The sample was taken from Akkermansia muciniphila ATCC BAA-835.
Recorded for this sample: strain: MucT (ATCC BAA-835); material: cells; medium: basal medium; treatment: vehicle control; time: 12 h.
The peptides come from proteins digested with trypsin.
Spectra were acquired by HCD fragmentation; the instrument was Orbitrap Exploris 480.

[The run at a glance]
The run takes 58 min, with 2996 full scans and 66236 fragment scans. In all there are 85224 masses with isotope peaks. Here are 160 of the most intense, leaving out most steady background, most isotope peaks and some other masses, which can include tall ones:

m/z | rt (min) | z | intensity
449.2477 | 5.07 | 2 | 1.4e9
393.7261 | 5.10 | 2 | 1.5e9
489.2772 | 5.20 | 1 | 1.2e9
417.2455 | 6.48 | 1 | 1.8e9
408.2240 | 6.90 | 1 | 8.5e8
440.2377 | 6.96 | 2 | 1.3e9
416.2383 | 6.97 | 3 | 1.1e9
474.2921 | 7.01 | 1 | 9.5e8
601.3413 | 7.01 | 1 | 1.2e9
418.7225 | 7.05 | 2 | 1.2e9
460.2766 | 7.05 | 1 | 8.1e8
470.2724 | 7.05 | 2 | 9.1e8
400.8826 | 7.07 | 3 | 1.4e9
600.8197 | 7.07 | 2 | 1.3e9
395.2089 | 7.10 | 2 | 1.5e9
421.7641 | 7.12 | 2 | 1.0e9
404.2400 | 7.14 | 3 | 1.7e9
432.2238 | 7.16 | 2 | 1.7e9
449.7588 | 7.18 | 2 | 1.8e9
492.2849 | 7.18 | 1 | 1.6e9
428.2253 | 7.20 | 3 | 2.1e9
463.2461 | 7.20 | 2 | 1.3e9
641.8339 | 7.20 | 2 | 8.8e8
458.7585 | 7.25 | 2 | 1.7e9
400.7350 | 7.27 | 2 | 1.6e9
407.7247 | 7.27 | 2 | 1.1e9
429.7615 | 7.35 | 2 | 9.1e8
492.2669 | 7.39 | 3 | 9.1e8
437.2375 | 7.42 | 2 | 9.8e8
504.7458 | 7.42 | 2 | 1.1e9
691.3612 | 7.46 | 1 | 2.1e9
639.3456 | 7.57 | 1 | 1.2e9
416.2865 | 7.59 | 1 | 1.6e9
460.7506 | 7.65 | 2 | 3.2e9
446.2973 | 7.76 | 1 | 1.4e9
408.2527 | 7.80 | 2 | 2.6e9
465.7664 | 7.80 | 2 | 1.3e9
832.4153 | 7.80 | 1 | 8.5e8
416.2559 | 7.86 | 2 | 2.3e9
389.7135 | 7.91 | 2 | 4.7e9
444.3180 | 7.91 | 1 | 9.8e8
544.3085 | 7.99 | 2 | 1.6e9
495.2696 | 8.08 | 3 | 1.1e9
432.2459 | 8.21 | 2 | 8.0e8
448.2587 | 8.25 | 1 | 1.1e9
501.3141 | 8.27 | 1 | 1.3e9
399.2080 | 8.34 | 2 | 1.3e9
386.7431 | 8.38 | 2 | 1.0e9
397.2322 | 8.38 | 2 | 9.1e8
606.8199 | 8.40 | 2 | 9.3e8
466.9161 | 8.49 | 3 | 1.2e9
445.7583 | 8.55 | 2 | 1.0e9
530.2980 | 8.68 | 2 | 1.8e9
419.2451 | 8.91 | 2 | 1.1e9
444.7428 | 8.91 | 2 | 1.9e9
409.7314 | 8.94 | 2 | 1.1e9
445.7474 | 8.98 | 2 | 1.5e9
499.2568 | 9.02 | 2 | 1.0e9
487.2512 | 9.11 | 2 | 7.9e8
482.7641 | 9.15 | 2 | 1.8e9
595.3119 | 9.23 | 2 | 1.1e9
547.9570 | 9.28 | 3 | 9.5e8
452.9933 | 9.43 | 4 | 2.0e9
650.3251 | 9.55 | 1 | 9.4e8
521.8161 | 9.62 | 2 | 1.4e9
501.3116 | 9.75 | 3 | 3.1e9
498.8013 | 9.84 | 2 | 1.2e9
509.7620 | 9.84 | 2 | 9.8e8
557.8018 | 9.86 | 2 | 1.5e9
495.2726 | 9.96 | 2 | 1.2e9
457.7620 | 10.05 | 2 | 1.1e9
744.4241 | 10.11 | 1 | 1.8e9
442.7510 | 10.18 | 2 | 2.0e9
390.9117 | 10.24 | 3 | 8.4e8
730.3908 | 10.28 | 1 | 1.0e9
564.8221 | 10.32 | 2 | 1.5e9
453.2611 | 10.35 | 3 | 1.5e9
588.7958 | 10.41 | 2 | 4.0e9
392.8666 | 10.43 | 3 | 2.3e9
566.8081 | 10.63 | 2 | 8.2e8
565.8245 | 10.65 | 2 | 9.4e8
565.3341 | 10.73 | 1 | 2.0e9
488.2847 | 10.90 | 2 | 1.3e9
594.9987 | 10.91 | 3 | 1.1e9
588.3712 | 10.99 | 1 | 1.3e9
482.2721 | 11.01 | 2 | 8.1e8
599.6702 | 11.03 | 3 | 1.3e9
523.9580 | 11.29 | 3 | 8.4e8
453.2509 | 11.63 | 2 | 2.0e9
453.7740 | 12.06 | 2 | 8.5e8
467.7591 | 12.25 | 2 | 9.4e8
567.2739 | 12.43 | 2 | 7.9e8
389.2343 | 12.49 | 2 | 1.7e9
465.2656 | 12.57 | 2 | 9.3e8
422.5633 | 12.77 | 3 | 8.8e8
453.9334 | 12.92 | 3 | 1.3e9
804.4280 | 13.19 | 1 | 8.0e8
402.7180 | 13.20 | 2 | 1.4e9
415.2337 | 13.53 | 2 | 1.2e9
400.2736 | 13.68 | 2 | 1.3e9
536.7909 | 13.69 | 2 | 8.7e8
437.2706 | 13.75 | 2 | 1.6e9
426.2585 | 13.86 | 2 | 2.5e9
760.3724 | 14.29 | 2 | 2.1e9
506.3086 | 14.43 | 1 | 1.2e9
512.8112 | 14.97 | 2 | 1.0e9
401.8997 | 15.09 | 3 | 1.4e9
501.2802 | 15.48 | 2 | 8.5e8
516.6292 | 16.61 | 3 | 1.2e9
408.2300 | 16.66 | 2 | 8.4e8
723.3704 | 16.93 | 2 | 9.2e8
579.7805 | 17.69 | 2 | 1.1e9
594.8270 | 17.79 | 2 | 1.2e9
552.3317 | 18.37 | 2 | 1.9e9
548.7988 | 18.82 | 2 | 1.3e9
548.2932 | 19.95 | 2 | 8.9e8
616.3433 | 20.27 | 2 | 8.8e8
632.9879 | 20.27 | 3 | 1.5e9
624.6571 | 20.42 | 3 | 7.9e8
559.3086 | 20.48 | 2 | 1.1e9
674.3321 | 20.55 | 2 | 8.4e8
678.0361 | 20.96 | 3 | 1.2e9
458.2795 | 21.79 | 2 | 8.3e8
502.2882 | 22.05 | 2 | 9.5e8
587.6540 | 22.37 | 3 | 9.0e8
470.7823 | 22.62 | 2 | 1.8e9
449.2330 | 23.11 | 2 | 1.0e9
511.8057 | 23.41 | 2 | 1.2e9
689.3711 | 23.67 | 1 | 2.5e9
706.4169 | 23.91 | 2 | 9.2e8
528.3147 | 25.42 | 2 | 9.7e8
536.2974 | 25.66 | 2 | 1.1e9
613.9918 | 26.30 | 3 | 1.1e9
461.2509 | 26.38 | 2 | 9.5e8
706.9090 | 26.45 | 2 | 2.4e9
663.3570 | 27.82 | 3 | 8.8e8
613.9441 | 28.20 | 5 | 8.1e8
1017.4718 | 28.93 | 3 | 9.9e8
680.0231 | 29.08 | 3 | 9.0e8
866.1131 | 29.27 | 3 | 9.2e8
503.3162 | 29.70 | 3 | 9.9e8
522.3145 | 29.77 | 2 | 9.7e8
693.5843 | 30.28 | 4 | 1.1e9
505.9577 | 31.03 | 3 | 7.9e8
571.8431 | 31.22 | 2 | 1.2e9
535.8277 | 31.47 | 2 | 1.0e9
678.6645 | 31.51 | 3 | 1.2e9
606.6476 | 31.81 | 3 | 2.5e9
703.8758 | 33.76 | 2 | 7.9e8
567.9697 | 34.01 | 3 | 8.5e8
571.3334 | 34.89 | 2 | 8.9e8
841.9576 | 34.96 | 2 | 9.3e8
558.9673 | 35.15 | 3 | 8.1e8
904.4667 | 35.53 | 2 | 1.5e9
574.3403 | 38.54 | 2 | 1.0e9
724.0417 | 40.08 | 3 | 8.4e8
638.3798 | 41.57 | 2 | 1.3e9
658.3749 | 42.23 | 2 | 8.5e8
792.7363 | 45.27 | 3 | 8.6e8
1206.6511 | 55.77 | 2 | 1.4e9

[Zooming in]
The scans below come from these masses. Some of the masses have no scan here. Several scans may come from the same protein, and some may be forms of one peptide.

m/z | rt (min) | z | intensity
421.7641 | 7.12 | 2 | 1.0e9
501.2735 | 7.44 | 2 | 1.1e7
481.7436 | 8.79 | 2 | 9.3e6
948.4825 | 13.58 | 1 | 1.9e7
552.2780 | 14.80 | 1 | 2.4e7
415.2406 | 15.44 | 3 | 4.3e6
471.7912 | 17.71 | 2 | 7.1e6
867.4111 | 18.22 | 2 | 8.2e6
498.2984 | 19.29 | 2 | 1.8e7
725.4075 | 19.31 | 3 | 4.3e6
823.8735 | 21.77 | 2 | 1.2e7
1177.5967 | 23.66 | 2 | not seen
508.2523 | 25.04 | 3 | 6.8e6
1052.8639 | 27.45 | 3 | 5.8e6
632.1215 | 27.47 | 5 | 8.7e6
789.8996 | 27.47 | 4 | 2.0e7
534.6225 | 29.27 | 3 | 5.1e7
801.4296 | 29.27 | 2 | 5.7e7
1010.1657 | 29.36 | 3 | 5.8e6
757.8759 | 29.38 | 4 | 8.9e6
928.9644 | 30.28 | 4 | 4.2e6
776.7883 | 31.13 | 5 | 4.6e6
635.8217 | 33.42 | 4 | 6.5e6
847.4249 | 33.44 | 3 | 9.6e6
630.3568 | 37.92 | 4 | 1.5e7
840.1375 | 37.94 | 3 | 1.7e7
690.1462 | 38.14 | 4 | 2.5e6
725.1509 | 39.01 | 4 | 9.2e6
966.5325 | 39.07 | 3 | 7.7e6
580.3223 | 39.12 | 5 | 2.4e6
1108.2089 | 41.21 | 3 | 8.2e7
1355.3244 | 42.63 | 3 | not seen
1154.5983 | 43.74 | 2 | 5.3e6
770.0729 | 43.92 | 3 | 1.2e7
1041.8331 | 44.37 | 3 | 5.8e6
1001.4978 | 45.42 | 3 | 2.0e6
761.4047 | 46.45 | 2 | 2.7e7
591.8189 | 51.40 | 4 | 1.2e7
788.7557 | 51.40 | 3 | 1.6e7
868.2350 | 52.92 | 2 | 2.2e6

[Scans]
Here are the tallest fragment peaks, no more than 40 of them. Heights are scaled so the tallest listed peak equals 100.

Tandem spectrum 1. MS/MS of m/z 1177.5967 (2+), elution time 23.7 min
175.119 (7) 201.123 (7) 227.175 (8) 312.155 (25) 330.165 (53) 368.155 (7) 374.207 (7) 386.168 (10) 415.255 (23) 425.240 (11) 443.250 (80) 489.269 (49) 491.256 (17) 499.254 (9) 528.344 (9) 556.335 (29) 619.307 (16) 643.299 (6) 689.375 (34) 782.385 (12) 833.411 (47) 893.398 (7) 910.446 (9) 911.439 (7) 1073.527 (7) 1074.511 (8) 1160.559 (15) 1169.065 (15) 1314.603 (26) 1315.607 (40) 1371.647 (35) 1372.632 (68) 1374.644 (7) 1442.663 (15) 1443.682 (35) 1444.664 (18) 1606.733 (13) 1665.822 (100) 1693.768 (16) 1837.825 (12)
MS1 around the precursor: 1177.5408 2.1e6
Assignments: no ion series assigned
Best hit: no peptide assigned

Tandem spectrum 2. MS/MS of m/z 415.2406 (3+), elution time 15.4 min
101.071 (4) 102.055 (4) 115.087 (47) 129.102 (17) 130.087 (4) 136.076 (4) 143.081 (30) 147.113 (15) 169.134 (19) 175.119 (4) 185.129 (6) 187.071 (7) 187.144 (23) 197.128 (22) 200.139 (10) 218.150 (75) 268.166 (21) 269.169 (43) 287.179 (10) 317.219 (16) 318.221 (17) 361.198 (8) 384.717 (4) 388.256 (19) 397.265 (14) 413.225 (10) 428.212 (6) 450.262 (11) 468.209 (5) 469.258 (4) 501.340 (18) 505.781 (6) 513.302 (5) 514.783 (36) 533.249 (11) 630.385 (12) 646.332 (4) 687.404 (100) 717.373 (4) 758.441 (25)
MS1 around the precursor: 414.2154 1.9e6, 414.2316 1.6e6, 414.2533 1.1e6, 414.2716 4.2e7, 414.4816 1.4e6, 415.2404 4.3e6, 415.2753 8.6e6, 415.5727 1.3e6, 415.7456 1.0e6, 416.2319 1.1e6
Assignments: 102.055 imm(E), 129.102 y1-H2O, 130.087 y1-NH3, 147.113 y1, 317.219 y3, 388.256 y4, 501.340 y5, 630.385 y6, 687.404 y7, 758.441 y8
Best hit: NATKAAGEIAGLK [99%]

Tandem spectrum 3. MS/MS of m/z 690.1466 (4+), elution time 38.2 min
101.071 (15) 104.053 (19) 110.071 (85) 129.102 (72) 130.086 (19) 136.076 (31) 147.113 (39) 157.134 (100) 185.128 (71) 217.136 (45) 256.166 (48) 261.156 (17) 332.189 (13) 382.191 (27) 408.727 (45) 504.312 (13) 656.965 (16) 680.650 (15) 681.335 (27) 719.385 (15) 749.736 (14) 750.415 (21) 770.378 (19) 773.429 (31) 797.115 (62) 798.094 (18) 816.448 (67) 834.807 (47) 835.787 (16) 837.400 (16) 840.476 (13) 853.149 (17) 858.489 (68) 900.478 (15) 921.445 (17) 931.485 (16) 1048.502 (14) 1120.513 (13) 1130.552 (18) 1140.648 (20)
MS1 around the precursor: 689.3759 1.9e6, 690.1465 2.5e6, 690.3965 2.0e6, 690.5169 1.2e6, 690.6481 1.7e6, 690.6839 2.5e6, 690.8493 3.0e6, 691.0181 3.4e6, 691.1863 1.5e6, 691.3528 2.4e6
Assignments: 110.071 imm(H), 129.102 y1-H2O, 130.086 y1-NH3, 147.113 y1, 157.134 a2, 185.128 b2, 256.166 b3, 504.312 y4, 773.429 y21 3+, 797.115 y22 3+, 834.807 y23 3+, 858.489 y24 3+, 1140.648 y10
Best hit: ALALAAGRPFVSVNHLEGHLLSPFLK [90%]

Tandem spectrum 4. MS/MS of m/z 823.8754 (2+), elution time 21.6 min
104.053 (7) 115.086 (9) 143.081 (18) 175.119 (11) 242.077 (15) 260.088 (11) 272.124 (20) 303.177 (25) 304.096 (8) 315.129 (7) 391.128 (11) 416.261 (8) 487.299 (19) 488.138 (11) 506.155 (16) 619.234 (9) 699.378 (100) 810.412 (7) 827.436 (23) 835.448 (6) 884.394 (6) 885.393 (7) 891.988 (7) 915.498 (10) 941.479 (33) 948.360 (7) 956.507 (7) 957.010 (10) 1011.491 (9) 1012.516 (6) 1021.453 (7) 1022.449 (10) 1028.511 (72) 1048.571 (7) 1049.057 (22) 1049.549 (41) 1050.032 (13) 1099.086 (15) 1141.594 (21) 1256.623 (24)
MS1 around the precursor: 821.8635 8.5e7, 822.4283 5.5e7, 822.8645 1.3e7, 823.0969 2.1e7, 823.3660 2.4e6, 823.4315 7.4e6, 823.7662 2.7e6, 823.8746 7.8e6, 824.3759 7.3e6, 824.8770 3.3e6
Assignments: 104.053 imm(M), 175.119 y1, 242.077 b3-H2O, 260.088 b3, 303.177 y2, 304.096 int. GMD, 391.128 b4, 416.261 y3, 487.299 y4, 506.155 b5, 619.234 b6, 699.378 y6, 810.412 y7-NH3, 827.436 y7, 941.479 y8, 1011.491 y9-NH3, 1028.511 y9, 1141.594 y10, 1256.623 y11
Best hit: DSGMDLSNQPDAIQR [99%]

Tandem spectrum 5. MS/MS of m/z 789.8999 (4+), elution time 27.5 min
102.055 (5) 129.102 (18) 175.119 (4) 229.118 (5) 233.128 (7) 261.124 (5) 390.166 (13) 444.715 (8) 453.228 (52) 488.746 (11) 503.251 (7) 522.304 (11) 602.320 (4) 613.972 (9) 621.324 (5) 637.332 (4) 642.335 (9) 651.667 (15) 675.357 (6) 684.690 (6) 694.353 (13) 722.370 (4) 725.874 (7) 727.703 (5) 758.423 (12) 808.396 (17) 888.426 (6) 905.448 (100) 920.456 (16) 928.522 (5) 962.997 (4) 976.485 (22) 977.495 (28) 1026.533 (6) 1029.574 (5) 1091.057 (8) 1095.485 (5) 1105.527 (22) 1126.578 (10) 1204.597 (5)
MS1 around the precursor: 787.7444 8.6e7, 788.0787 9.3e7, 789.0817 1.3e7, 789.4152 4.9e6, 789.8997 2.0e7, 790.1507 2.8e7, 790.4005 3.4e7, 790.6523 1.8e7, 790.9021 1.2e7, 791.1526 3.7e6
Assignments: 102.055 imm(E), 175.119 y1, 229.118 int. VE, 233.128 int. PY-CO, 261.124 int. PY, 390.166 int. PYE, 444.715 y8-NH3 2+, 453.228 y8 2+, 488.746 y9 2+, 503.251 int. PYEI, 522.304 y4, 602.320 int. PYEIV, 613.972 b15 3+, 621.324 b5, 637.332 y5, 651.667 b16 3+, 684.690 b17 3+, 694.353 y6, 722.370 b6, 725.874 b12 2+, 727.703 b18 3+, 808.396 y7, 888.426 y8-NH3, 905.448 y8, 920.456 b15 2+, 976.485 y9, 1026.533 b17 2+, 1091.057 b18 2+, 1095.485 b9, 1105.527 y10, 1126.578 b19 2+, 1204.597 y11
Best hit: KYSELTEEDKKVPYEIVEAPNGDAYIR [99%]

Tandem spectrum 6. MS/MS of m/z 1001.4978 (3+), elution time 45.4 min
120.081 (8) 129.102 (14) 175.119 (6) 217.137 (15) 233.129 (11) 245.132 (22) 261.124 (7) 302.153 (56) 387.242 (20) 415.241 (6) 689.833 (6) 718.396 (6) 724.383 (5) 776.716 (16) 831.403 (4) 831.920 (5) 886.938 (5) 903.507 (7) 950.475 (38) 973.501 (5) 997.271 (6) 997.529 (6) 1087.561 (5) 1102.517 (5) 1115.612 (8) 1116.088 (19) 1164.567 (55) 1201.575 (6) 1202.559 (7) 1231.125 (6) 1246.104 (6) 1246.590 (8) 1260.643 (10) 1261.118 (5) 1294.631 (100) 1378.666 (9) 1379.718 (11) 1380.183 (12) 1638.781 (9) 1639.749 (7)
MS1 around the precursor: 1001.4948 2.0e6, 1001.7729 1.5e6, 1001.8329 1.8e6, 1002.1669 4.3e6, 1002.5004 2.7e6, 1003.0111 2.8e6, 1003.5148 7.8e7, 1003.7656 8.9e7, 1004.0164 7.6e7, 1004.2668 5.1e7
Assignments: 120.081 imm(F), 175.119 y1, 217.137 a2, 233.129 int. PY-CO, 245.132 b2, 261.124 int. PY, 302.153 b3, 387.242 a4, 415.241 b4, 724.383 y6, 831.920 y15 2+, 950.475 y8, 1164.567 y22 2+, 1246.104 y23 2+, 1294.631 y24 2+
Best hit: MLGLPYPGGPEIDRLAAEGDPEAFSFPR [90%]

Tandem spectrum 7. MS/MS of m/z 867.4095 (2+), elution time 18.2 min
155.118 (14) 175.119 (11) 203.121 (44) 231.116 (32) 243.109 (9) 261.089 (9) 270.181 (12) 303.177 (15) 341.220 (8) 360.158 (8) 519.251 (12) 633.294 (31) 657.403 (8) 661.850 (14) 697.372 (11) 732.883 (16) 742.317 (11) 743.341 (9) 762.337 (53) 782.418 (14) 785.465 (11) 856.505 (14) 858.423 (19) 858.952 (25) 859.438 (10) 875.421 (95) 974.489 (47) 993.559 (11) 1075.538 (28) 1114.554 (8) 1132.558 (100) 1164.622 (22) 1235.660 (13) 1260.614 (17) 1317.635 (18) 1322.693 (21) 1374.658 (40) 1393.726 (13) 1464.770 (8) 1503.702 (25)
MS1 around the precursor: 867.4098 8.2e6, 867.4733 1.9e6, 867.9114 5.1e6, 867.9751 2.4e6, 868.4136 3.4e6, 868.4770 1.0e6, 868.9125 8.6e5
Assignments: 175.119 y1, 203.121 a2, 231.116 b2, 243.109 int. GGQ, 261.089 int. ME, 303.177 y3, 360.158 b3, 519.251 y5, 633.294 y6, 742.317 b8-H2O, 762.337 y7, 875.421 y8, 974.489 y9, 1075.538 y10, 1114.554 y11-H2O, 1132.558 y11, 1260.614 y12, 1317.635 y13, 1374.658 y14, 1503.702 y15
Best hit: VMEGGQGTVLENSEGAR [99%]

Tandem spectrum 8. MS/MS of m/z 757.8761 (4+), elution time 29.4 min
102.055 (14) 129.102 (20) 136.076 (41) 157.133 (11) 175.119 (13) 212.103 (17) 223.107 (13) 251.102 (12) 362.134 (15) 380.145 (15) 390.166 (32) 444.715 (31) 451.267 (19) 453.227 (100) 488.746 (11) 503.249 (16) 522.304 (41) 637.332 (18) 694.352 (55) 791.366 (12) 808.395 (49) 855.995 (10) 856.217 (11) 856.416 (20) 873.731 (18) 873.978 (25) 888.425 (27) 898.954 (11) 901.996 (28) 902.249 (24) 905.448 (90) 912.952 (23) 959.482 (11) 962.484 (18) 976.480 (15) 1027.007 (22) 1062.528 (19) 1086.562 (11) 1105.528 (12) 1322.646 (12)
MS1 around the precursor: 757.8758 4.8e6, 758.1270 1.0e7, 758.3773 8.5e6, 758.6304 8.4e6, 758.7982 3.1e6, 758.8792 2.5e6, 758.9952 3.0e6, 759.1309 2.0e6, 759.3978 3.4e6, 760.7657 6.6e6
Against scan 5, the neutral mass is about 128.10 Da lighter. The peaks in common include that scan's y5, y6, y7, y8, y8 2+, y9, y9 2+ and y10. Moved by the same mass, divided by the ion's charge: that scan's b17 2+ to 962.484 (b16 2+ here), b18 2+ to 1027.007 (b17 2+ here), b19 2+ to 1062.528 (b18 2+ here).
Assignments: 102.055 imm(E), 136.076 imm(Y), 175.119 y1, 212.103 int. PN, 223.107 a2, 251.102 b2, 362.134 b3-H2O, 380.145 b3, 390.166 int. PYE, 444.715 y8-NH3 2+, 451.267 y3, 453.227 y8 2+, 488.746 y9 2+, 503.249 int. PYEI, 522.304 y4, 637.332 y5, 694.352 y6, 791.366 y7-NH3, 808.395 y7, 888.425 y8-NH3, 905.448 y8, 912.952 b15 2+, 962.484 b16 2+, 976.480 y9, 1027.007 b17 2+, 1062.528 b18 2+, 1105.528 y10, 1322.646 b11
Best hit: YSELTEEDKKVPYEIVEAPNGDAYIR [99%]

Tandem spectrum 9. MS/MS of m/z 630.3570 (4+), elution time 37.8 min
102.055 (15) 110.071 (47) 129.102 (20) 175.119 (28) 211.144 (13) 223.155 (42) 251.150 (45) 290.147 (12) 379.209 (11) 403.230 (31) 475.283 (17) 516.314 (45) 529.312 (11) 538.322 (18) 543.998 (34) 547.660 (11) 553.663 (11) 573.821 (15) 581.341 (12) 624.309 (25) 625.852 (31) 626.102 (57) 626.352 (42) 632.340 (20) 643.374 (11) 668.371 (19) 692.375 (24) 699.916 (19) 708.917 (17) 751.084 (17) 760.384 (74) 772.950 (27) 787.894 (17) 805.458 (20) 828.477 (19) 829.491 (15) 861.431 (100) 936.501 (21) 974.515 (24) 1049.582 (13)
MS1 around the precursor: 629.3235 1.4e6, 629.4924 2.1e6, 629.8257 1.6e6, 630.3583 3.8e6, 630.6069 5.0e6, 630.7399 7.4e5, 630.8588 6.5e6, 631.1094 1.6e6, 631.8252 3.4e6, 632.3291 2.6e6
Assignments: 102.055 imm(E), 110.071 imm(H), 175.119 y1, 223.155 a2, 251.150 b2, 290.147 y2, 379.209 b3, 403.230 y3, 475.283 b8 2+, 516.314 y4, 625.852 p-H2O 4+, 626.102 p-NH3 4+, 626.352 p-NH3 4+ isotope, 668.371 b17 3+, 699.916 b12-H2O 2+, 708.917 b12 2+, 760.384 y6, 772.950 b13 2+, 829.491 b14 2+, 861.431 y7, 974.515 y8, 1049.582 b18-H2O 2+
Best hit: HIQLTLSRPKLEQLTEDLLDR [99%]
Likely also present: LPIMLYSIPGR, charge 2, m/z 630.36; its peaks: 211.144 b2, 529.312 y5, 692.375 y6, 805.458 y7, 936.501 y8

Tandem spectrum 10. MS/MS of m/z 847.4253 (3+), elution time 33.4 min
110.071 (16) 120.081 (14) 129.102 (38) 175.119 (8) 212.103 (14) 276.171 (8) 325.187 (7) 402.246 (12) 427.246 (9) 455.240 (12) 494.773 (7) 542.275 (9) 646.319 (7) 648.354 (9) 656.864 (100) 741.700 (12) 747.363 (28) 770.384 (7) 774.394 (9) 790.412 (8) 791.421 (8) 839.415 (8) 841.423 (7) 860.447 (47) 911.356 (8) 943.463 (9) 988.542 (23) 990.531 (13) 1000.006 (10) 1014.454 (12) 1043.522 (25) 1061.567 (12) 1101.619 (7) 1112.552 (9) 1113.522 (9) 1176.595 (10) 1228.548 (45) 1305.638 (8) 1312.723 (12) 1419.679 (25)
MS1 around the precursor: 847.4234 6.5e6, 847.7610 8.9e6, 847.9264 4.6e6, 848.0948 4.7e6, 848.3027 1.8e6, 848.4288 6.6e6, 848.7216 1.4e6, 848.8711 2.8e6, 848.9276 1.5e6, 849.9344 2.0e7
Assignments: 110.071 imm(H), 120.081 imm(F), 175.119 y1, 212.103 int. PN, 325.187 int. PNL, 402.246 y3, 427.246 a4, 455.240 b4, 494.773 y8 2+, 542.275 b5, 646.319 y5, 648.354 y11-NH3 2+, 656.864 y11 2+, 741.700 y19 3+, 747.363 y6, 770.384 b7, 841.423 p-H2O 3+, 860.447 y7, 943.463 y16 2+, 988.542 y8, 1000.006 y17 2+, 1014.454 b9, 1043.522 y18 2+, 1101.619 y9, 1113.522 b10, 1228.548 b11, 1312.723 y11
Best hit: GLFHSLDEDVDPNLKLTEDLNR [99%]
Likely also present: FKNEDASLLMELER, charge 2, m/z 847.93; its peaks: 276.171 b2, 790.412 y6, 990.531 y8, 1061.567 y9, 1176.595 y10, 1305.638 y11, 1419.679 y12

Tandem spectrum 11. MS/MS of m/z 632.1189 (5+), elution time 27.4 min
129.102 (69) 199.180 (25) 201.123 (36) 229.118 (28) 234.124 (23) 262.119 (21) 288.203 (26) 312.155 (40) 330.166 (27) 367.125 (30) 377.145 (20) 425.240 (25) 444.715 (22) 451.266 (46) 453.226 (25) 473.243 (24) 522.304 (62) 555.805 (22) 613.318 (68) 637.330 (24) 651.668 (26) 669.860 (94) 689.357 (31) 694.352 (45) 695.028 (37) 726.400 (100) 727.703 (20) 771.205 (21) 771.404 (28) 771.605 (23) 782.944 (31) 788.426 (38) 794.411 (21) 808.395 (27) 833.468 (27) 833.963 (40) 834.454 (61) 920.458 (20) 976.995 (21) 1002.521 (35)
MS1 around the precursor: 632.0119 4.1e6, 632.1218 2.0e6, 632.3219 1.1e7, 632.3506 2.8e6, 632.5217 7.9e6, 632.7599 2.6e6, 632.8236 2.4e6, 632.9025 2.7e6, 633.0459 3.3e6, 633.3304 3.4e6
Same neutral mass as scan 5, in a different charge state and at about the same time. Recurring here: scan 5's b15 2+, b16 3+, b18 3+, y4, y5, y6, y7 and y8 2+.
Assignments: 288.203 y2, 312.155 int. SEL-H2O, 330.166 int. SEL, 444.715 y8-NH3 2+, 451.266 y3, 453.226 y8 2+, 522.304 y4, 637.330 y5, 651.668 b16 3+, 694.352 y6, 727.703 b18 3+, 808.395 y7, 920.458 b15 2+, 976.995 b16 2+
Best hit: KYSELTEEDKKVPYEIVEAPNGDAYIR [90%]

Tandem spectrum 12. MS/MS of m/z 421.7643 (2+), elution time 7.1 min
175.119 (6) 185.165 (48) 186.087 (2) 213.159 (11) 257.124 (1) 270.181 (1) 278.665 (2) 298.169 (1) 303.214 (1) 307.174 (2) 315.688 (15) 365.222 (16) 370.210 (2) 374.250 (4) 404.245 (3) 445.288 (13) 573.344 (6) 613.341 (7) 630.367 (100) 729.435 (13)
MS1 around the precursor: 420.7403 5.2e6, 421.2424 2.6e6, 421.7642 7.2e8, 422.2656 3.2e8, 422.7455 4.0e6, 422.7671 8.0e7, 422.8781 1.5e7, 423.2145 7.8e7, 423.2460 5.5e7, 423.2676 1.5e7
Assignments: 175.119 y1, 185.165 a2, 186.087 int. GQ, 213.159 b2, 257.124 int. GQA, 270.181 b3, 278.665 y5-NH3 2+, 303.214 y2, 307.174 y6-NH3 2+, 315.688 y6 2+, 365.222 y7 2+, 374.250 y3, 445.288 y4, 573.344 y5, 613.341 y6-NH3, 630.367 y6, 729.435 y7
Best hit: LVGQAAKR [99%]

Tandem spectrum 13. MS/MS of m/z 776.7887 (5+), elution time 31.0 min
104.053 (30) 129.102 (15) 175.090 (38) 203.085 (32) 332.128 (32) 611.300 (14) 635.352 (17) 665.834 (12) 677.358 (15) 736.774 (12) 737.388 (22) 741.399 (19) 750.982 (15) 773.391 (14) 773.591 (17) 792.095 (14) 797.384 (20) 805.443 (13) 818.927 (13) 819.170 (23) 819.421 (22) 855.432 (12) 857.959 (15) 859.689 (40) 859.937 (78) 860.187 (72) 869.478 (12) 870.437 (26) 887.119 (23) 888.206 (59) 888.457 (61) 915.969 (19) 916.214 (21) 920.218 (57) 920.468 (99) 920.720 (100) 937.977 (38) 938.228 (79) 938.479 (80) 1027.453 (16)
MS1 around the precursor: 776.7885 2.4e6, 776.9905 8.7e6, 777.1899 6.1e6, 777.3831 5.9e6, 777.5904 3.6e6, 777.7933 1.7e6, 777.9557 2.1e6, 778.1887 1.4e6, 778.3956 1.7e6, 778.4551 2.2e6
Assignments: no ion series assigned
Best hit: none found

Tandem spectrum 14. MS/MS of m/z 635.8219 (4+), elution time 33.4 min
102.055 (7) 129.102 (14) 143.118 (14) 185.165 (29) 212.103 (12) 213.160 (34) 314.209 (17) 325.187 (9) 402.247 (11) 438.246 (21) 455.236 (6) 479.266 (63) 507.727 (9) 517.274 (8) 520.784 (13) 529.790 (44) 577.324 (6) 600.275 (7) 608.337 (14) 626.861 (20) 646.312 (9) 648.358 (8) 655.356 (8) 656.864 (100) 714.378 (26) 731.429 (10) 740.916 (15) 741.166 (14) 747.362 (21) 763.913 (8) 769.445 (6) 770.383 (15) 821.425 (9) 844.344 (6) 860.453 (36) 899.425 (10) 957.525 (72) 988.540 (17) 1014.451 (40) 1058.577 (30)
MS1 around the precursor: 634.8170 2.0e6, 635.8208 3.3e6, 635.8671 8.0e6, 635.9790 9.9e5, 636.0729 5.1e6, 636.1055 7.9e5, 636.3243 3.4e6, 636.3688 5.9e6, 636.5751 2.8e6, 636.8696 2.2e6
Same neutral mass as scan 10, in a different charge state and at about the same time. The peaks in common include that scan's b7, b9, y3, y5, y6, y7, y8 and y11 2+.
Assignments: 102.055 imm(E), 143.118 a2, 212.103 int. PN, 325.187 int. PNL, 402.247 y3, 438.246 y11 3+, 455.236 b4, 507.727 b9 2+, 517.274 y4, 608.337 y10 2+, 646.312 y5, 655.356 b6, 656.864 y11 2+, 714.378 y12 2+, 747.362 y6, 763.913 y13 2+, 770.383 b7, 821.425 y14 2+, 860.453 y7, 899.425 b8, 988.540 y8, 1014.451 b9
Best hit: GLFHSLDEDVDPNLKLTEDLNR [99%]
Likely also present: VLTPEEAASLIK, charge 2, m/z 635.87; its peaks: 213.160 b2, 314.209 b3, 731.429 y7, 957.525 y9, 1058.577 y10

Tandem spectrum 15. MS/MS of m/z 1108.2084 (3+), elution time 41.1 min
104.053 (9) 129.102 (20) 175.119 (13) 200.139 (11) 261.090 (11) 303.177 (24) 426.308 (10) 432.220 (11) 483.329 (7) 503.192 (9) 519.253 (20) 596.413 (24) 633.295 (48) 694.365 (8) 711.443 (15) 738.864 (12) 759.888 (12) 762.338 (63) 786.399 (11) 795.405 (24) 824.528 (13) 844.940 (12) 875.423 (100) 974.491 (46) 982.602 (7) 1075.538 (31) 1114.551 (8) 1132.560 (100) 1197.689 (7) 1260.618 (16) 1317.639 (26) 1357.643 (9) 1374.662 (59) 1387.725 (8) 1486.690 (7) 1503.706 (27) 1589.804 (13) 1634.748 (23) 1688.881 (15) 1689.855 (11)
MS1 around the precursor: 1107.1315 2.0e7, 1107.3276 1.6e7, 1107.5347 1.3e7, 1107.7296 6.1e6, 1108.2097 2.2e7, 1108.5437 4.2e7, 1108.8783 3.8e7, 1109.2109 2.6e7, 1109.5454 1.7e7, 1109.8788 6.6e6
Against scan 7, this peptide measures about 1588.80 Da heavier. Shared peaks include that scan's y8, y9, y10, y11, y12, y13, y14 and y15.
Assignments: 104.053 imm(M), 175.119 y1, 200.139 b2, 261.090 int. ME, 303.177 y3, 426.308 b4, 432.220 y4, 483.329 b5, 519.253 y5, 596.413 b6, 633.295 y6, 694.365 b14 2+, 711.443 b7, 759.888 b15 2+, 762.338 y7, 786.399 b16-H2O 2+, 795.405 b16 2+, 824.528 b8, 844.940 b17 2+, 875.423 y8, 974.491 y9, 982.602 b10, 1075.538 y10, 1114.551 y11-H2O, 1132.560 y11, 1197.689 b12, 1260.618 y12, 1317.639 y13, 1357.643 y14-NH3, 1374.662 y14, 1387.725 b14, 1486.690 y15-NH3, 1503.706 y15, 1589.804 b16, 1634.748 y16, 1688.881 b17
Best hit: AKILGIDLGTTNSCMAVMEGGQGTVLENSEGAR [99%]

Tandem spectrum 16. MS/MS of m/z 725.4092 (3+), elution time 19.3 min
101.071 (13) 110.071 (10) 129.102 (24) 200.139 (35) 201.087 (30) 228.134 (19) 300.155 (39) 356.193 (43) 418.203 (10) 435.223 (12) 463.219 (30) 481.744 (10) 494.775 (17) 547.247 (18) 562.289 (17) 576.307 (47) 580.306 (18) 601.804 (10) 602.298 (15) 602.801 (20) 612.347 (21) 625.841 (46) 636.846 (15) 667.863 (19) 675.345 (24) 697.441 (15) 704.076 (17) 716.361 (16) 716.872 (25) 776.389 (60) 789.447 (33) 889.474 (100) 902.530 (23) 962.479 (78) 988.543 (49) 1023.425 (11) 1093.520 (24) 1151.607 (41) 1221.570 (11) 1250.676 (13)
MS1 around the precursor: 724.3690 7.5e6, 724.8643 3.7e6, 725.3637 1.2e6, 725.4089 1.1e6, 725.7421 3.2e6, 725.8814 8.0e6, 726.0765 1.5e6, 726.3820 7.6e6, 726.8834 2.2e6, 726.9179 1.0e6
Assignments: no ion series assigned
Best hit: unidentified
Seems to contain ions of: AEVYVLTKEEGGR, charge 2, m/z 725.88; its peaks: 201.087 b2, 300.155 b3, 418.203 y4, 463.219 b4, 547.247 y5, 562.289 b5, 675.345 y6, 776.389 y7, 889.474 y8, 988.543 y9, 1151.607 y10, 1250.676 y11

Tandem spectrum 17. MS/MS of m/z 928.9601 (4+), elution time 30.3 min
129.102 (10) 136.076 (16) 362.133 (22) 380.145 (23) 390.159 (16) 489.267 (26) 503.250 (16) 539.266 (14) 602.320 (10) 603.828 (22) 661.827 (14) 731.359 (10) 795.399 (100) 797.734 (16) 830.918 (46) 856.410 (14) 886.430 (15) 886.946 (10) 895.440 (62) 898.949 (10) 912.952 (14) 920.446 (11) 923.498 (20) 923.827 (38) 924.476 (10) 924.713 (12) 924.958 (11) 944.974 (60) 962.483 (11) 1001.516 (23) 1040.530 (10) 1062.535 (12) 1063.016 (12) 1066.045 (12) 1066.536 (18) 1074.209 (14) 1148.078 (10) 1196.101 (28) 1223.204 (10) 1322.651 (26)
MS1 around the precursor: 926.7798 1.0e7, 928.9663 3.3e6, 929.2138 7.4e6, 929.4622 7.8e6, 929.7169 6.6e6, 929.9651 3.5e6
Relative to scan 8, this peptide measures about 684.34 Da heavier. Shared peaks include scan 8's b3, b11, b15 2+, b16 2+ and b18 2+. Moved by the same mass, divided by the ion's charge: that scan's y8 2+ to 795.399 (y15 2+ here), y9 2+ to 830.918 (y16 2+ here).
Assignments: 129.102 y1-H2O, 136.076 imm(Y), 362.133 b3-H2O, 380.145 b3, 489.267 y5, 503.250 int. PYEI, 602.320 int. PYEIV, 603.828 y11 2+, 661.827 b11 2+, 731.359 int. PYEIVE, 795.399 y15 2+, 797.734 y22 3+, 830.918 y16 2+, 856.410 b14 2+, 886.430 y17-H2O 2+, 895.440 y17 2+, 912.952 b15 2+, 924.713 p-NH3 4+, 924.958 p-NH3 4+ isotope, 944.974 y18 2+, 962.483 b16 2+, 1001.516 y19 2+, 1040.530 y28 3+, 1062.535 b18 2+, 1066.045 y20 2+, 1074.209 y29 3+, 1196.101 y22 2+, 1322.651 b11
Best hit: YSELTEEDKKVPYEIVEAPNGDAYIRVDVGGEK [90%]

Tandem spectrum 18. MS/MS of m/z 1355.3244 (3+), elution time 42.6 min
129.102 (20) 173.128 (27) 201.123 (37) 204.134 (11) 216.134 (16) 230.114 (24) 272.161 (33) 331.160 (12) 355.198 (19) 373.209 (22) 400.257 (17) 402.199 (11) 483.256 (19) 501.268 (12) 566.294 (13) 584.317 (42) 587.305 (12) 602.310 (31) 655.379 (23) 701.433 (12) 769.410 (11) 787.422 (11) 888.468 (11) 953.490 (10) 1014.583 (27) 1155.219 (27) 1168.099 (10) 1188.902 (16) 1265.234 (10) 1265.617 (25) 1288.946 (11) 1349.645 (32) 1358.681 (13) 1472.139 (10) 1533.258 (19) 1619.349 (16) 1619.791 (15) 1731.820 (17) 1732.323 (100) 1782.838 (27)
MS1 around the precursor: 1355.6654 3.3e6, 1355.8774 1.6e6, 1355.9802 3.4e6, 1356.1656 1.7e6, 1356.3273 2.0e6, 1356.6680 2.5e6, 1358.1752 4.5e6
Assignments: no ion series assigned
Best hit: unknown

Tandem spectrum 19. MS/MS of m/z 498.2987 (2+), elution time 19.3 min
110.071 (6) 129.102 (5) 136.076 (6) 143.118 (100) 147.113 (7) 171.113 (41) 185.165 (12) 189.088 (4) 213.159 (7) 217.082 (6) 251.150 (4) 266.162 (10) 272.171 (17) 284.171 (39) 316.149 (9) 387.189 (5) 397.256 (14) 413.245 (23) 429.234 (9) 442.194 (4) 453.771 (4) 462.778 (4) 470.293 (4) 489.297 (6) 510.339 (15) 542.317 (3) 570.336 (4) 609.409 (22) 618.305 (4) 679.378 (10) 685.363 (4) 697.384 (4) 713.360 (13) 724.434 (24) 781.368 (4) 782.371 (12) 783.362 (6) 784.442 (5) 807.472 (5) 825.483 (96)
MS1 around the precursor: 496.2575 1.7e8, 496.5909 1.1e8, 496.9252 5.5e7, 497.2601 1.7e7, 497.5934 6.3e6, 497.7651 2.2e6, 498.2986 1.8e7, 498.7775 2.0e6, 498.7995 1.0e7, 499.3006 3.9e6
Assignments: 110.071 imm(H), 129.102 y1-H2O, 143.118 a2, 147.113 y1, 171.113 b2, 185.165 int. VL-CO, 189.088 int. TD-CO, 213.159 int. VL, 217.082 int. TD, 251.150 int. IH, 266.162 y2-H2O, 284.171 y2, 316.149 int. VTD, 387.189 b4, 397.256 y3, 413.245 y7 2+, 429.234 int. TDVL, 453.771 y8-H2O 2+, 462.778 y8 2+, 489.297 p-H2O 2+, 510.339 y4, 609.409 y5, 724.434 y6, 807.472 y7-H2O, 825.483 y7
Best hit: AVTDVLIHK [99%]

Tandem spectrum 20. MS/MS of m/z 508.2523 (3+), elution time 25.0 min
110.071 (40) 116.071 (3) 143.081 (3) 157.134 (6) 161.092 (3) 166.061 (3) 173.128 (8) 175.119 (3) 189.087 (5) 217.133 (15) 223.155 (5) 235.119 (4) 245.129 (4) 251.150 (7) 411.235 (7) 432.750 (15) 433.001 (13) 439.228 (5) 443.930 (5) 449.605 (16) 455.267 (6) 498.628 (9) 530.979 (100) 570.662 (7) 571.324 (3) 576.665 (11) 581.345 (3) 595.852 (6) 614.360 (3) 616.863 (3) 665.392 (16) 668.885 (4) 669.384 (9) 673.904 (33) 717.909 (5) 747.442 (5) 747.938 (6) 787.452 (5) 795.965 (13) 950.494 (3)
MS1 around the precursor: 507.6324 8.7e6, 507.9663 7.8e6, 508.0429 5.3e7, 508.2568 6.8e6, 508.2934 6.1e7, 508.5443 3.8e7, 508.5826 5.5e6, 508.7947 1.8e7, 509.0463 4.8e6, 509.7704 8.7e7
Assignments: 173.128 a2, 950.494 y9
Best hit: SLDDAAGEAFDKVGK [60%]

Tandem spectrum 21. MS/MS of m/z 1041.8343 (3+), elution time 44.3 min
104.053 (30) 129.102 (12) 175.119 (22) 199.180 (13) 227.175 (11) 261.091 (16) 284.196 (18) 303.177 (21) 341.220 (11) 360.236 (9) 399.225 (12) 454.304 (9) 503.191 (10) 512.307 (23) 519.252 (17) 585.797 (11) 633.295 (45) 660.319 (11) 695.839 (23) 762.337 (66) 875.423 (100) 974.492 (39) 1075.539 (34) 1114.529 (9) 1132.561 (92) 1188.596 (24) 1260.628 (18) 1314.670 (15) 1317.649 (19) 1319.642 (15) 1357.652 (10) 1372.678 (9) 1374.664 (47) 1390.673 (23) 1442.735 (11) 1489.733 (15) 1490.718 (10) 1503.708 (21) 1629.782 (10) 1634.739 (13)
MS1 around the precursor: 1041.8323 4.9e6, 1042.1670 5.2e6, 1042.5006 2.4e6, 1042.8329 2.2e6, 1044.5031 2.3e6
Against scan 15, the neutral mass is about 199.12 Da lighter. The peaks in common include scan 15's y9, y10, y11, y12, y13, y14, y15 and y16. Moved by the same mass: that scan's b14 to 1188.596 (b12 here), b16 to 1390.673 (b14 here), b17 to 1489.733 (b15 here).
Assignments: 104.053 imm(M), 175.119 y1, 199.180 a2, 227.175 b2, 261.091 int. ME, 284.196 b3, 303.177 y3, 399.225 int. LGID, 512.307 b5, 519.252 y5, 633.295 y6, 762.337 y7, 875.423 y8, 974.492 y9, 1075.539 y10, 1132.561 y11, 1188.596 b12, 1260.628 y12, 1317.649 y13, 1319.642 b13, 1374.664 y14, 1390.673 b14, 1489.733 b15, 1503.708 y15, 1634.739 y16
Best hit: ILGIDLGTTNSCMAVMEGGQGTVLENSEGAR [99%]

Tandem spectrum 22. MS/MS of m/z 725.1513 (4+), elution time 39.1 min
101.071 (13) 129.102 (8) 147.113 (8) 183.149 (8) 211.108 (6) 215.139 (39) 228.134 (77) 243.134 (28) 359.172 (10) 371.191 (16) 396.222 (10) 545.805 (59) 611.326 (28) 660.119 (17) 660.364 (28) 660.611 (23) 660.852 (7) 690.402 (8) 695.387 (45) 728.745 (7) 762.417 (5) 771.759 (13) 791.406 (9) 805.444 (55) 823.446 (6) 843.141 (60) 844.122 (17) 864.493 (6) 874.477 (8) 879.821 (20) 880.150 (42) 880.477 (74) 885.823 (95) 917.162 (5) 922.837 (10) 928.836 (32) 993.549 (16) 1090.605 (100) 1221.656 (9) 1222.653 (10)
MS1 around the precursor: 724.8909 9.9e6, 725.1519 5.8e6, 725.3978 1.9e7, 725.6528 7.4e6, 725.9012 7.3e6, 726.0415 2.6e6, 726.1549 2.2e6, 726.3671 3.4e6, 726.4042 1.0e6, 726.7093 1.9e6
Assignments: 101.071 imm(Q), 129.102 y1-H2O, 147.113 y1, 215.139 a2, 243.134 b2, 371.191 b3, 690.402 y19 3+, 728.745 y20 3+, 762.417 y8, 771.759 y21 3+, 805.444 y22 3+, 843.141 y23 3+, 864.493 y16 2+, 885.823 y24 3+, 928.836 y25 3+
Best hit: LEQLTEDLLDRTRKPVLDCIAASGLK [90%]
Likely also present: LNMPLGQPYLFR, charge 2, m/z 724.89; its peaks: 228.134 b2, 359.172 b3, 695.387 y5, 823.446 y6, 993.549 y8, 1090.605 y9

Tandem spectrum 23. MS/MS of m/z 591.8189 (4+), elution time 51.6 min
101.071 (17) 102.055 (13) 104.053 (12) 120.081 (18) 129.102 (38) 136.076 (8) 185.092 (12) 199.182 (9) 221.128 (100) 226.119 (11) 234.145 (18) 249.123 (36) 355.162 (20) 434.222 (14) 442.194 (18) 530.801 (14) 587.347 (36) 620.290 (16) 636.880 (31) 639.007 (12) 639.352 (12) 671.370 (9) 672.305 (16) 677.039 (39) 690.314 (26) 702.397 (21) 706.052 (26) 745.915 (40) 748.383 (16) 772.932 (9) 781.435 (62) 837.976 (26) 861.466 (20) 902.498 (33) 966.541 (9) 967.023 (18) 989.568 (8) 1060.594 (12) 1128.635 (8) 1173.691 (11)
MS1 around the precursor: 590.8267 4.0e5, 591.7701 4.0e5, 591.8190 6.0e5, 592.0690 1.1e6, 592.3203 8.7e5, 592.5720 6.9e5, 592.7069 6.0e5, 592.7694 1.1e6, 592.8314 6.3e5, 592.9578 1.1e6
Assignments: 101.071 imm(Q), 102.055 imm(E), 104.053 imm(M), 120.081 imm(F), 129.102 y1-H2O, 185.092 int. SP, 221.128 a2, 226.119 int. PQ, 234.145 y2, 249.123 b2, 355.162 int. PQE, 434.222 y4, 442.194 int. SPQE, 530.801 y10 2+, 587.347 y11 2+, 620.290 y6, 636.880 y12 2+, 672.305 b6-H2O, 677.039 y19 3+, 690.314 b6, 702.397 y13 2+, 706.052 y20 3+, 745.915 y14 2+, 748.383 y7, 772.932 y15-NH3 2+, 781.435 y15 2+, 837.976 y16 2+, 861.466 y8, 902.498 y17 2+, 966.541 y18 2+, 989.568 y9, 1060.594 y10, 1173.691 y11
Best hit: TFSPQEIASMVLAKLKADAESK [99%]

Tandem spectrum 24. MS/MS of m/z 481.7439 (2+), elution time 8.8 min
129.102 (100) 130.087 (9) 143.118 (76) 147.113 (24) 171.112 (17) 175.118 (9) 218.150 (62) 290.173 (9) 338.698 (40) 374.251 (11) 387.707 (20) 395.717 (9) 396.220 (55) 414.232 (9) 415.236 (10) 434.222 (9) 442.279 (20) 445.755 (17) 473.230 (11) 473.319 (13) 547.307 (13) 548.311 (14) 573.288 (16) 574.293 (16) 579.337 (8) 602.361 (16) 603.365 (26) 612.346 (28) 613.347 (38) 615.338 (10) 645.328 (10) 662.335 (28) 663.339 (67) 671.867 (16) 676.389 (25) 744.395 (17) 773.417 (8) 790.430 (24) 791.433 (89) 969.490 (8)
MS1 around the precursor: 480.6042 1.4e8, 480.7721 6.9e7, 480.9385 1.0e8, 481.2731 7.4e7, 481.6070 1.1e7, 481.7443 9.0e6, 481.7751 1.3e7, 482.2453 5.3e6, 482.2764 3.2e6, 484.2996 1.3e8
Assignments: 175.118 y1, 290.173 y5 2+, 338.698 y6 2+, 442.279 y4, 473.230 p-NH3 2+, 579.337 y5, 676.389 y6
Best hit: NGDPHGLPR [90%]
Likely also present: AVKDLTDAK, charge 2, m/z 480.77; its peaks: 147.113 y1, 171.112 b2, 218.150 y2, 414.232 b4, 434.222 y4, 547.307 y5, 662.335 y6, 790.430 y7

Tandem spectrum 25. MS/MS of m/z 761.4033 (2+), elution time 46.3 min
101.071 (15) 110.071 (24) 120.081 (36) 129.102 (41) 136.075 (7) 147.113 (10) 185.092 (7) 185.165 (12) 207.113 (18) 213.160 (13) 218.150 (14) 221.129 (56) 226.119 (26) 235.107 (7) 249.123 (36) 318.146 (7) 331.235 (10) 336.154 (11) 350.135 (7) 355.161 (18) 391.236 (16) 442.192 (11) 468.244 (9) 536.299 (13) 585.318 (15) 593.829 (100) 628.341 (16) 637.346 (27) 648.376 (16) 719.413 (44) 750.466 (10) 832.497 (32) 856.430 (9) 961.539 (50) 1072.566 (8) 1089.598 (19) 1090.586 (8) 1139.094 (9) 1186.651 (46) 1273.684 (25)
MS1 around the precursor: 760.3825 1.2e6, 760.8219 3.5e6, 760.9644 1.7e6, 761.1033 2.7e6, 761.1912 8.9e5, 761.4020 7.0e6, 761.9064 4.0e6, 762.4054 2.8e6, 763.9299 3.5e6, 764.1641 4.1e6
Compared with scan 23, this peptide measures about 842.45 Da lighter. The peaks in common include that scan's b2. Shifted by that mass: scan 23's y9 to 147.113 (y1 here), y11 to 331.235 (y3 here).
Assignments: 101.071 imm(Q), 120.081 imm(F), 129.102 y1-H2O, 147.113 y1, 185.092 int. SP, 185.165 int. VL-CO, 207.113 int. FS-CO, 213.160 int. VL, 218.150 y2, 221.129 a2, 226.119 int. PQ, 235.107 int. FS, 249.123 b2, 318.146 b3-H2O, 331.235 y3, 336.154 b3, 355.161 int. PQE, 442.192 int. SPQE, 468.244 int. PQEI, 536.299 y10-H2O 2+, 585.318 y11-NH3 2+, 593.829 y11 2+, 628.341 y12-H2O 2+, 637.346 y12 2+, 648.376 y6, 719.413 y7, 832.497 y8, 961.539 y9, 1072.566 y10-NH3, 1089.598 y10, 1186.651 y11, 1273.684 y12
Best hit: TFSPQEIASMVLAK [99%]

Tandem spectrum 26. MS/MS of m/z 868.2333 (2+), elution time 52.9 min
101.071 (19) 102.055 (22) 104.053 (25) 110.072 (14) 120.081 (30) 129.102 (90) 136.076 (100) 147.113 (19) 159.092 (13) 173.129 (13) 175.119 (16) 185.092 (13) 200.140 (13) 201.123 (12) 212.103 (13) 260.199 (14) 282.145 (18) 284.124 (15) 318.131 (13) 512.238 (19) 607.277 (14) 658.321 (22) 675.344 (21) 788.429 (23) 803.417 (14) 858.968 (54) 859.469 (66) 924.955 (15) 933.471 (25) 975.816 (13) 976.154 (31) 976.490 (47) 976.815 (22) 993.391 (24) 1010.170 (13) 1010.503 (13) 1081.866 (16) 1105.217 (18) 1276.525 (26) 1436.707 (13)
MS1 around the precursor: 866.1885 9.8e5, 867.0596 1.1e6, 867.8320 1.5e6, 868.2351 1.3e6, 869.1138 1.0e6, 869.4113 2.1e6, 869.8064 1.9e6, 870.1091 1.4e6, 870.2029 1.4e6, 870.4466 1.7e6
Assignments: no ion series assigned
Best hit: no confident match

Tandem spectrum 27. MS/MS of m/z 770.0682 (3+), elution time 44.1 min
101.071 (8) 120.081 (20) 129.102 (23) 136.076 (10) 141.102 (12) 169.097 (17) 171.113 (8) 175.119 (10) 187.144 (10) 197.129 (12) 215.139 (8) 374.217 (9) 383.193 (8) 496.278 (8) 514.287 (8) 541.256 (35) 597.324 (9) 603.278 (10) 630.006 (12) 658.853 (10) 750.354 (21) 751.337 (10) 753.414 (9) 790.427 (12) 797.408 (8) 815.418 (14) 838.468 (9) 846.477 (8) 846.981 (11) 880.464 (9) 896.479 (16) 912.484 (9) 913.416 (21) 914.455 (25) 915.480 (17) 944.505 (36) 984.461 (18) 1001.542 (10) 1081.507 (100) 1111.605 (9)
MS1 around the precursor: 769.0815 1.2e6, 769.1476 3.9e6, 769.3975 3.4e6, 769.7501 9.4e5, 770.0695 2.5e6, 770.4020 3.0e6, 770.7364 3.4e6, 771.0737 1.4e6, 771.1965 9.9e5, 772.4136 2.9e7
Assignments: 101.071 imm(Q), 120.081 imm(F), 136.076 imm(Y), 141.102 int. PA-CO, 169.097 int. PA, 171.113 b2, 175.119 y1, 187.144 int. TI-CO, 197.129 int. VP, 215.139 int. TI, 374.217 y3, 383.193 b4-H2O, 496.278 b5-H2O, 514.287 b5, 541.256 y9 2+, 597.324 b6-H2O, 750.354 y6, 797.408 b8-H2O, 815.418 b8, 896.479 b9-H2O, 913.416 y7, 984.461 y8, 1081.507 y9
Best hit: LGETITEAVITVPAYFNDAQR [99%]

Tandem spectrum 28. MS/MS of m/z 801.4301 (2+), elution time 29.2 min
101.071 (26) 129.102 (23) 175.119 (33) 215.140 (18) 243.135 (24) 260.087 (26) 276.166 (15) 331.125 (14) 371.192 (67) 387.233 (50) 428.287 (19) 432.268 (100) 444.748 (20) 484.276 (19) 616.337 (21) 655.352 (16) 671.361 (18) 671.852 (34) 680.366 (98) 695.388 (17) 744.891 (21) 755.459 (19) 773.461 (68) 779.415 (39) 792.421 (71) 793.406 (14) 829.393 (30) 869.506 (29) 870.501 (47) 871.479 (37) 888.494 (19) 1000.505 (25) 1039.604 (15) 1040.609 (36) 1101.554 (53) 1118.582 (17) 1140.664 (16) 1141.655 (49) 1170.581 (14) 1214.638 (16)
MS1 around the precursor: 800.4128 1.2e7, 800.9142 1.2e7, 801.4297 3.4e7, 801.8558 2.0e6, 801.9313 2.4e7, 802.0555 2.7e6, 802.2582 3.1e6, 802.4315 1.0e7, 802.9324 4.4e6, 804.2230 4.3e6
Assignments: 101.071 imm(Q), 175.119 y1, 215.140 a2, 243.135 b2, 276.166 y2, 371.192 b3, 387.233 y6 2+, 432.268 y3, 444.748 y7 2+, 484.276 b4, 616.337 y10 2+, 671.361 y11-H2O 2+, 671.852 y11-NH3 2+, 680.366 y11 2+, 744.891 y12 2+, 755.459 y6-H2O, 773.461 y6, 792.421 p-H2O 2+, 829.393 b7, 888.494 y7, 1000.505 y8-NH3, 1101.554 y9-NH3, 1118.582 y9, 1170.581 b10, 1214.638 y10-NH3
Best hit: LEQLTEDLLDRTR [99%]
Likely also present: SGDAETGITIMHIVR, charge 2, m/z 800.41; its peaks: 260.087 b3, 331.125 b4, 869.506 y7, 1039.604 y9

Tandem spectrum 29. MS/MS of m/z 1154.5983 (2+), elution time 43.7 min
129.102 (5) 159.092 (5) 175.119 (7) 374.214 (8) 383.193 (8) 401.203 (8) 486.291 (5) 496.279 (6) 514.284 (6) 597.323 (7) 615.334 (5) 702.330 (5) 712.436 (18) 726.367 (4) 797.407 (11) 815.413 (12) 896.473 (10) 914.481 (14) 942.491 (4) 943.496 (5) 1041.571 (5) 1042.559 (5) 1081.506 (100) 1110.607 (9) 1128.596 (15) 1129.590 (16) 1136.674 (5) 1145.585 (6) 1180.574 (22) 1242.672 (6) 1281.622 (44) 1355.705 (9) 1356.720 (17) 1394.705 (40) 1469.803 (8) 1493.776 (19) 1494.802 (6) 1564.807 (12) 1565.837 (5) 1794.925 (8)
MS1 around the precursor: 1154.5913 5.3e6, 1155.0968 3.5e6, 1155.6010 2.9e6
The same neutral mass as scan 27, in a different charge state and at about the same time. The peaks in common include scan 27's b5, b8, y1, y3 and y9.
Assignments: 175.119 y1, 374.214 y3, 383.193 b4-H2O, 401.203 b4, 486.291 a5, 496.279 b5-H2O, 514.284 b5, 597.323 b6-H2O, 615.334 b6, 726.367 b7-H2O, 797.407 b8-H2O, 815.413 b8, 896.473 b9-H2O, 914.481 b9, 1081.506 y9, 1110.607 b11-H2O, 1145.585 p-H2O 2+, 1180.574 y10, 1281.622 y11, 1394.705 y12, 1493.776 y13, 1564.807 y14
Best hit: LGETITEAVITVPAYFNDAQR [99%]

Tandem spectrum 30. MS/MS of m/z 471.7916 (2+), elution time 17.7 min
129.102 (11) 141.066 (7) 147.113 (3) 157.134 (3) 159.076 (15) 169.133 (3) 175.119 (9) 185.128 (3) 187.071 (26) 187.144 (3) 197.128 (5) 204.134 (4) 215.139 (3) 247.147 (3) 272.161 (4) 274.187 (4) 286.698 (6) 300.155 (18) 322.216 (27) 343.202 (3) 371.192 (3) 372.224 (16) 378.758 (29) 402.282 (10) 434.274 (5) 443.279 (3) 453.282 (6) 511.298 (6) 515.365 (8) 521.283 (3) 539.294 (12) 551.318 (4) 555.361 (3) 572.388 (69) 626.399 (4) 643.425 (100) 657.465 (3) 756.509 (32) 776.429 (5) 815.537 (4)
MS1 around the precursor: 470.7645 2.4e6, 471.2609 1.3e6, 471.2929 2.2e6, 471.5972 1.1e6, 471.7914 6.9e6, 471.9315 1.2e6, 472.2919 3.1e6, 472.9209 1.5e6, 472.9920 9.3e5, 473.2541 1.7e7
Assignments: 157.134 int. IA-CO, 159.076 a2, 175.119 y1, 185.128 int. IA, 187.071 b2, 272.161 a3, 274.187 y2, 286.698 y5 2+, 300.155 b3, 322.216 y6 2+, 371.192 b4, 378.758 y7 2+, 402.282 y3, 434.274 y8-H2O 2+, 443.279 y8 2+, 515.365 y4, 555.361 y5-NH3, 572.388 y5, 626.399 y6-NH3, 643.425 y6, 756.509 y7
Best hit: GEIAGLKVR [99%]

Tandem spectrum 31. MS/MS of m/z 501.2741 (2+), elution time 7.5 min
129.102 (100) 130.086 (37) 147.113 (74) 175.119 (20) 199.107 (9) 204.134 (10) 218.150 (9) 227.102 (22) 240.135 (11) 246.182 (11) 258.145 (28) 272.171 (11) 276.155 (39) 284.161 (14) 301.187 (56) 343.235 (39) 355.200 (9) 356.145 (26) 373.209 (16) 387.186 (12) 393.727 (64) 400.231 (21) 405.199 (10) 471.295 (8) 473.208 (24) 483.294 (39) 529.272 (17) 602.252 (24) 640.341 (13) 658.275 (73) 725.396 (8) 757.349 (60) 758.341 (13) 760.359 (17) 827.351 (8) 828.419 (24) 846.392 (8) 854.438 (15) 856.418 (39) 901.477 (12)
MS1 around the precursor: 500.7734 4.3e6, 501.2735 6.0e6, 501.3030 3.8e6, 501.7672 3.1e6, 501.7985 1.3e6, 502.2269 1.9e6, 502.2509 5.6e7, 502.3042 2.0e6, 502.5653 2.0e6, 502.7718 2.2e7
Assignments: 129.102 y1-H2O, 130.086 y1-NH3, 147.113 y1, 258.145 a3, 276.155 y2, 284.161 int. PVS, 393.727 y7 2+, 725.396 b7, 854.438 b8, 901.477 y8
Best hit: VDARPVSEK isolated at M+1 [98%]

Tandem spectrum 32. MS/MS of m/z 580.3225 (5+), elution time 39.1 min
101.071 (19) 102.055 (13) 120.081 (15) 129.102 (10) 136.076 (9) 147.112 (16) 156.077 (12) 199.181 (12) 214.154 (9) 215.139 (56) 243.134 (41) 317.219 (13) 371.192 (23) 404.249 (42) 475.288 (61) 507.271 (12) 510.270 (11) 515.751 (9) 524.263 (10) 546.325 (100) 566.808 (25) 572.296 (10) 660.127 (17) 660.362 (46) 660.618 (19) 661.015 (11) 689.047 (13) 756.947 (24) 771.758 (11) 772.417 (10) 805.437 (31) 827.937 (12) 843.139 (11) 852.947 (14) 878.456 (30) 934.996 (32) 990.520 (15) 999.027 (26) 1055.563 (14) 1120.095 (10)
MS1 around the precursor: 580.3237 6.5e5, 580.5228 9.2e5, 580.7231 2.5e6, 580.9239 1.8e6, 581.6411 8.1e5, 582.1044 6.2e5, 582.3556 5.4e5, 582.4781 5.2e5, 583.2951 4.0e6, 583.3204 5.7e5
The same neutral mass as scan 22, in a different charge state and at about the same time. The peaks in common include scan 22's b2, b3, y1, y21 3+, y22 3+ and y23 3+.
Assignments: 101.071 imm(Q), 102.055 imm(E), 129.102 y1-H2O, 147.112 y1, 215.139 a2, 243.134 b2, 317.219 y3, 371.192 b3, 404.249 y4, 475.288 y5, 546.325 y6, 771.758 y21 3+, 805.437 y22 3+, 843.139 y23 3+, 990.520 y10, 1055.563 b9, 1120.095 b19 2+
Best hit: LEQLTEDLLDRTRKPVLDCIAASGLK [90%]

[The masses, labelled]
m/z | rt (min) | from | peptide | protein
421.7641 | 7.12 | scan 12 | LVGQAAKR | dnaK
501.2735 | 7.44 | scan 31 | VDARPVSEK isolated at M+1 | 2-alkenal reductase (B2UQA8)
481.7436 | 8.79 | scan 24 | NGDPHGLPR | tsaD
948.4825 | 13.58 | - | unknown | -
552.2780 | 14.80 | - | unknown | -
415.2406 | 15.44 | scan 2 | NATKAAGEIAGLK | dnaK
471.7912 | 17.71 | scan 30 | GEIAGLKVR | dnaK
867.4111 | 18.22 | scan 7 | VMEGGQGTVLENSEGAR | dnaK
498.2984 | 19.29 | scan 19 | AVTDVLIHK | tsaD
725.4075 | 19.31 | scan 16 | unknown | -
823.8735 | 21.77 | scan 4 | DSGMDLSNQPDAIQR | dnaK
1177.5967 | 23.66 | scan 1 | unknown | -
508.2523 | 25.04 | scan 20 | SLDDAAGEAFDKVGK (uncertain) | tsaD, if the peptide is right
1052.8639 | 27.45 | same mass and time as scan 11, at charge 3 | KYSELTEEDKKVPYEIVEAPNGDAYIR | dnaK
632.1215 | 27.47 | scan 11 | KYSELTEEDKKVPYEIVEAPNGDAYIR | dnaK
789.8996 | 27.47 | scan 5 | KYSELTEEDKKVPYEIVEAPNGDAYIR | dnaK
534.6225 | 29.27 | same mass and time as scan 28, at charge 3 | LEQLTEDLLDRTR | dnaK
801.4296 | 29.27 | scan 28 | LEQLTEDLLDRTR | dnaK
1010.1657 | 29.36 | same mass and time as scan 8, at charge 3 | YSELTEEDKKVPYEIVEAPNGDAYIR | dnaK
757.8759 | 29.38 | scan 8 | YSELTEEDKKVPYEIVEAPNGDAYIR | dnaK
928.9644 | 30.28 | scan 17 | YSELTEEDKKVPYEIVEAPNGDAYIRVDVGGEK | dnaK
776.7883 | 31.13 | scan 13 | unknown | -
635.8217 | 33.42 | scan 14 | GLFHSLDEDVDPNLKLTEDLNR | tsaD
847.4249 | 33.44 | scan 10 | GLFHSLDEDVDPNLKLTEDLNR | tsaD
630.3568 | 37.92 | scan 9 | HIQLTLSRPKLEQLTEDLLDR | dnaK
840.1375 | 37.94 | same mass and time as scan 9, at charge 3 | HIQLTLSRPKLEQLTEDLLDR | dnaK
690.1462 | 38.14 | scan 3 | ALALAAGRPFVSVNHLEGHLLSPFLK | tsaD
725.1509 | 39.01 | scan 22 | LEQLTEDLLDRTRKPVLDCIAASGLK | dnaK
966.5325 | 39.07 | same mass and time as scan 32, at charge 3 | LEQLTEDLLDRTRKPVLDCIAASGLK | dnaK
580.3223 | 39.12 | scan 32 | LEQLTEDLLDRTRKPVLDCIAASGLK | dnaK
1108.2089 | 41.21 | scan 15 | AKILGIDLGTTNSCMAVMEGGQGTVLENSEGAR | dnaK
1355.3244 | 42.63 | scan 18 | unknown | -
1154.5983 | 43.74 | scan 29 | LGETITEAVITVPAYFNDAQR | dnaK
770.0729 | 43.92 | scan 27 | LGETITEAVITVPAYFNDAQR | dnaK
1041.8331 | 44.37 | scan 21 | ILGIDLGTTNSCMAVMEGGQGTVLENSEGAR | dnaK
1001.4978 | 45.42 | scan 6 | MLGLPYPGGPEIDRLAAEGDPEAFSFPR | tsaD
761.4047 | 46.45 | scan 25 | TFSPQEIASMVLAK | dnaK
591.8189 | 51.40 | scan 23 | TFSPQEIASMVLAKLKADAESK | dnaK
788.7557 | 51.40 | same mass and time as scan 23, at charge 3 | TFSPQEIASMVLAKLKADAESK | dnaK
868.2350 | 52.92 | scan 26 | unknown | -

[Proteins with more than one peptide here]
- Scans 2, 4, 5, 7, 8, 9, 11, 12, 15, 17, 21, 22, 23, 25, 27, 28, 29, 30 and 32: 16 peptides of Chaperone protein DnaK (dnaK, B2UKV6). These scans cover residues 2-34, 49-56, 76-109, 111-168, 244-258 and 292-327 of its 642 residues.
- Scans 3, 6, 10, 14, 19 and 24: 5 peptides of tRNA N6-adenosine threonylcarbamoyltransferase (tsaD, B2UQZ0). These scans cover residues 106-131, 181-208, 237-245, 258-266 and 332-353 of its 360 residues. Scan 20 may belong here too.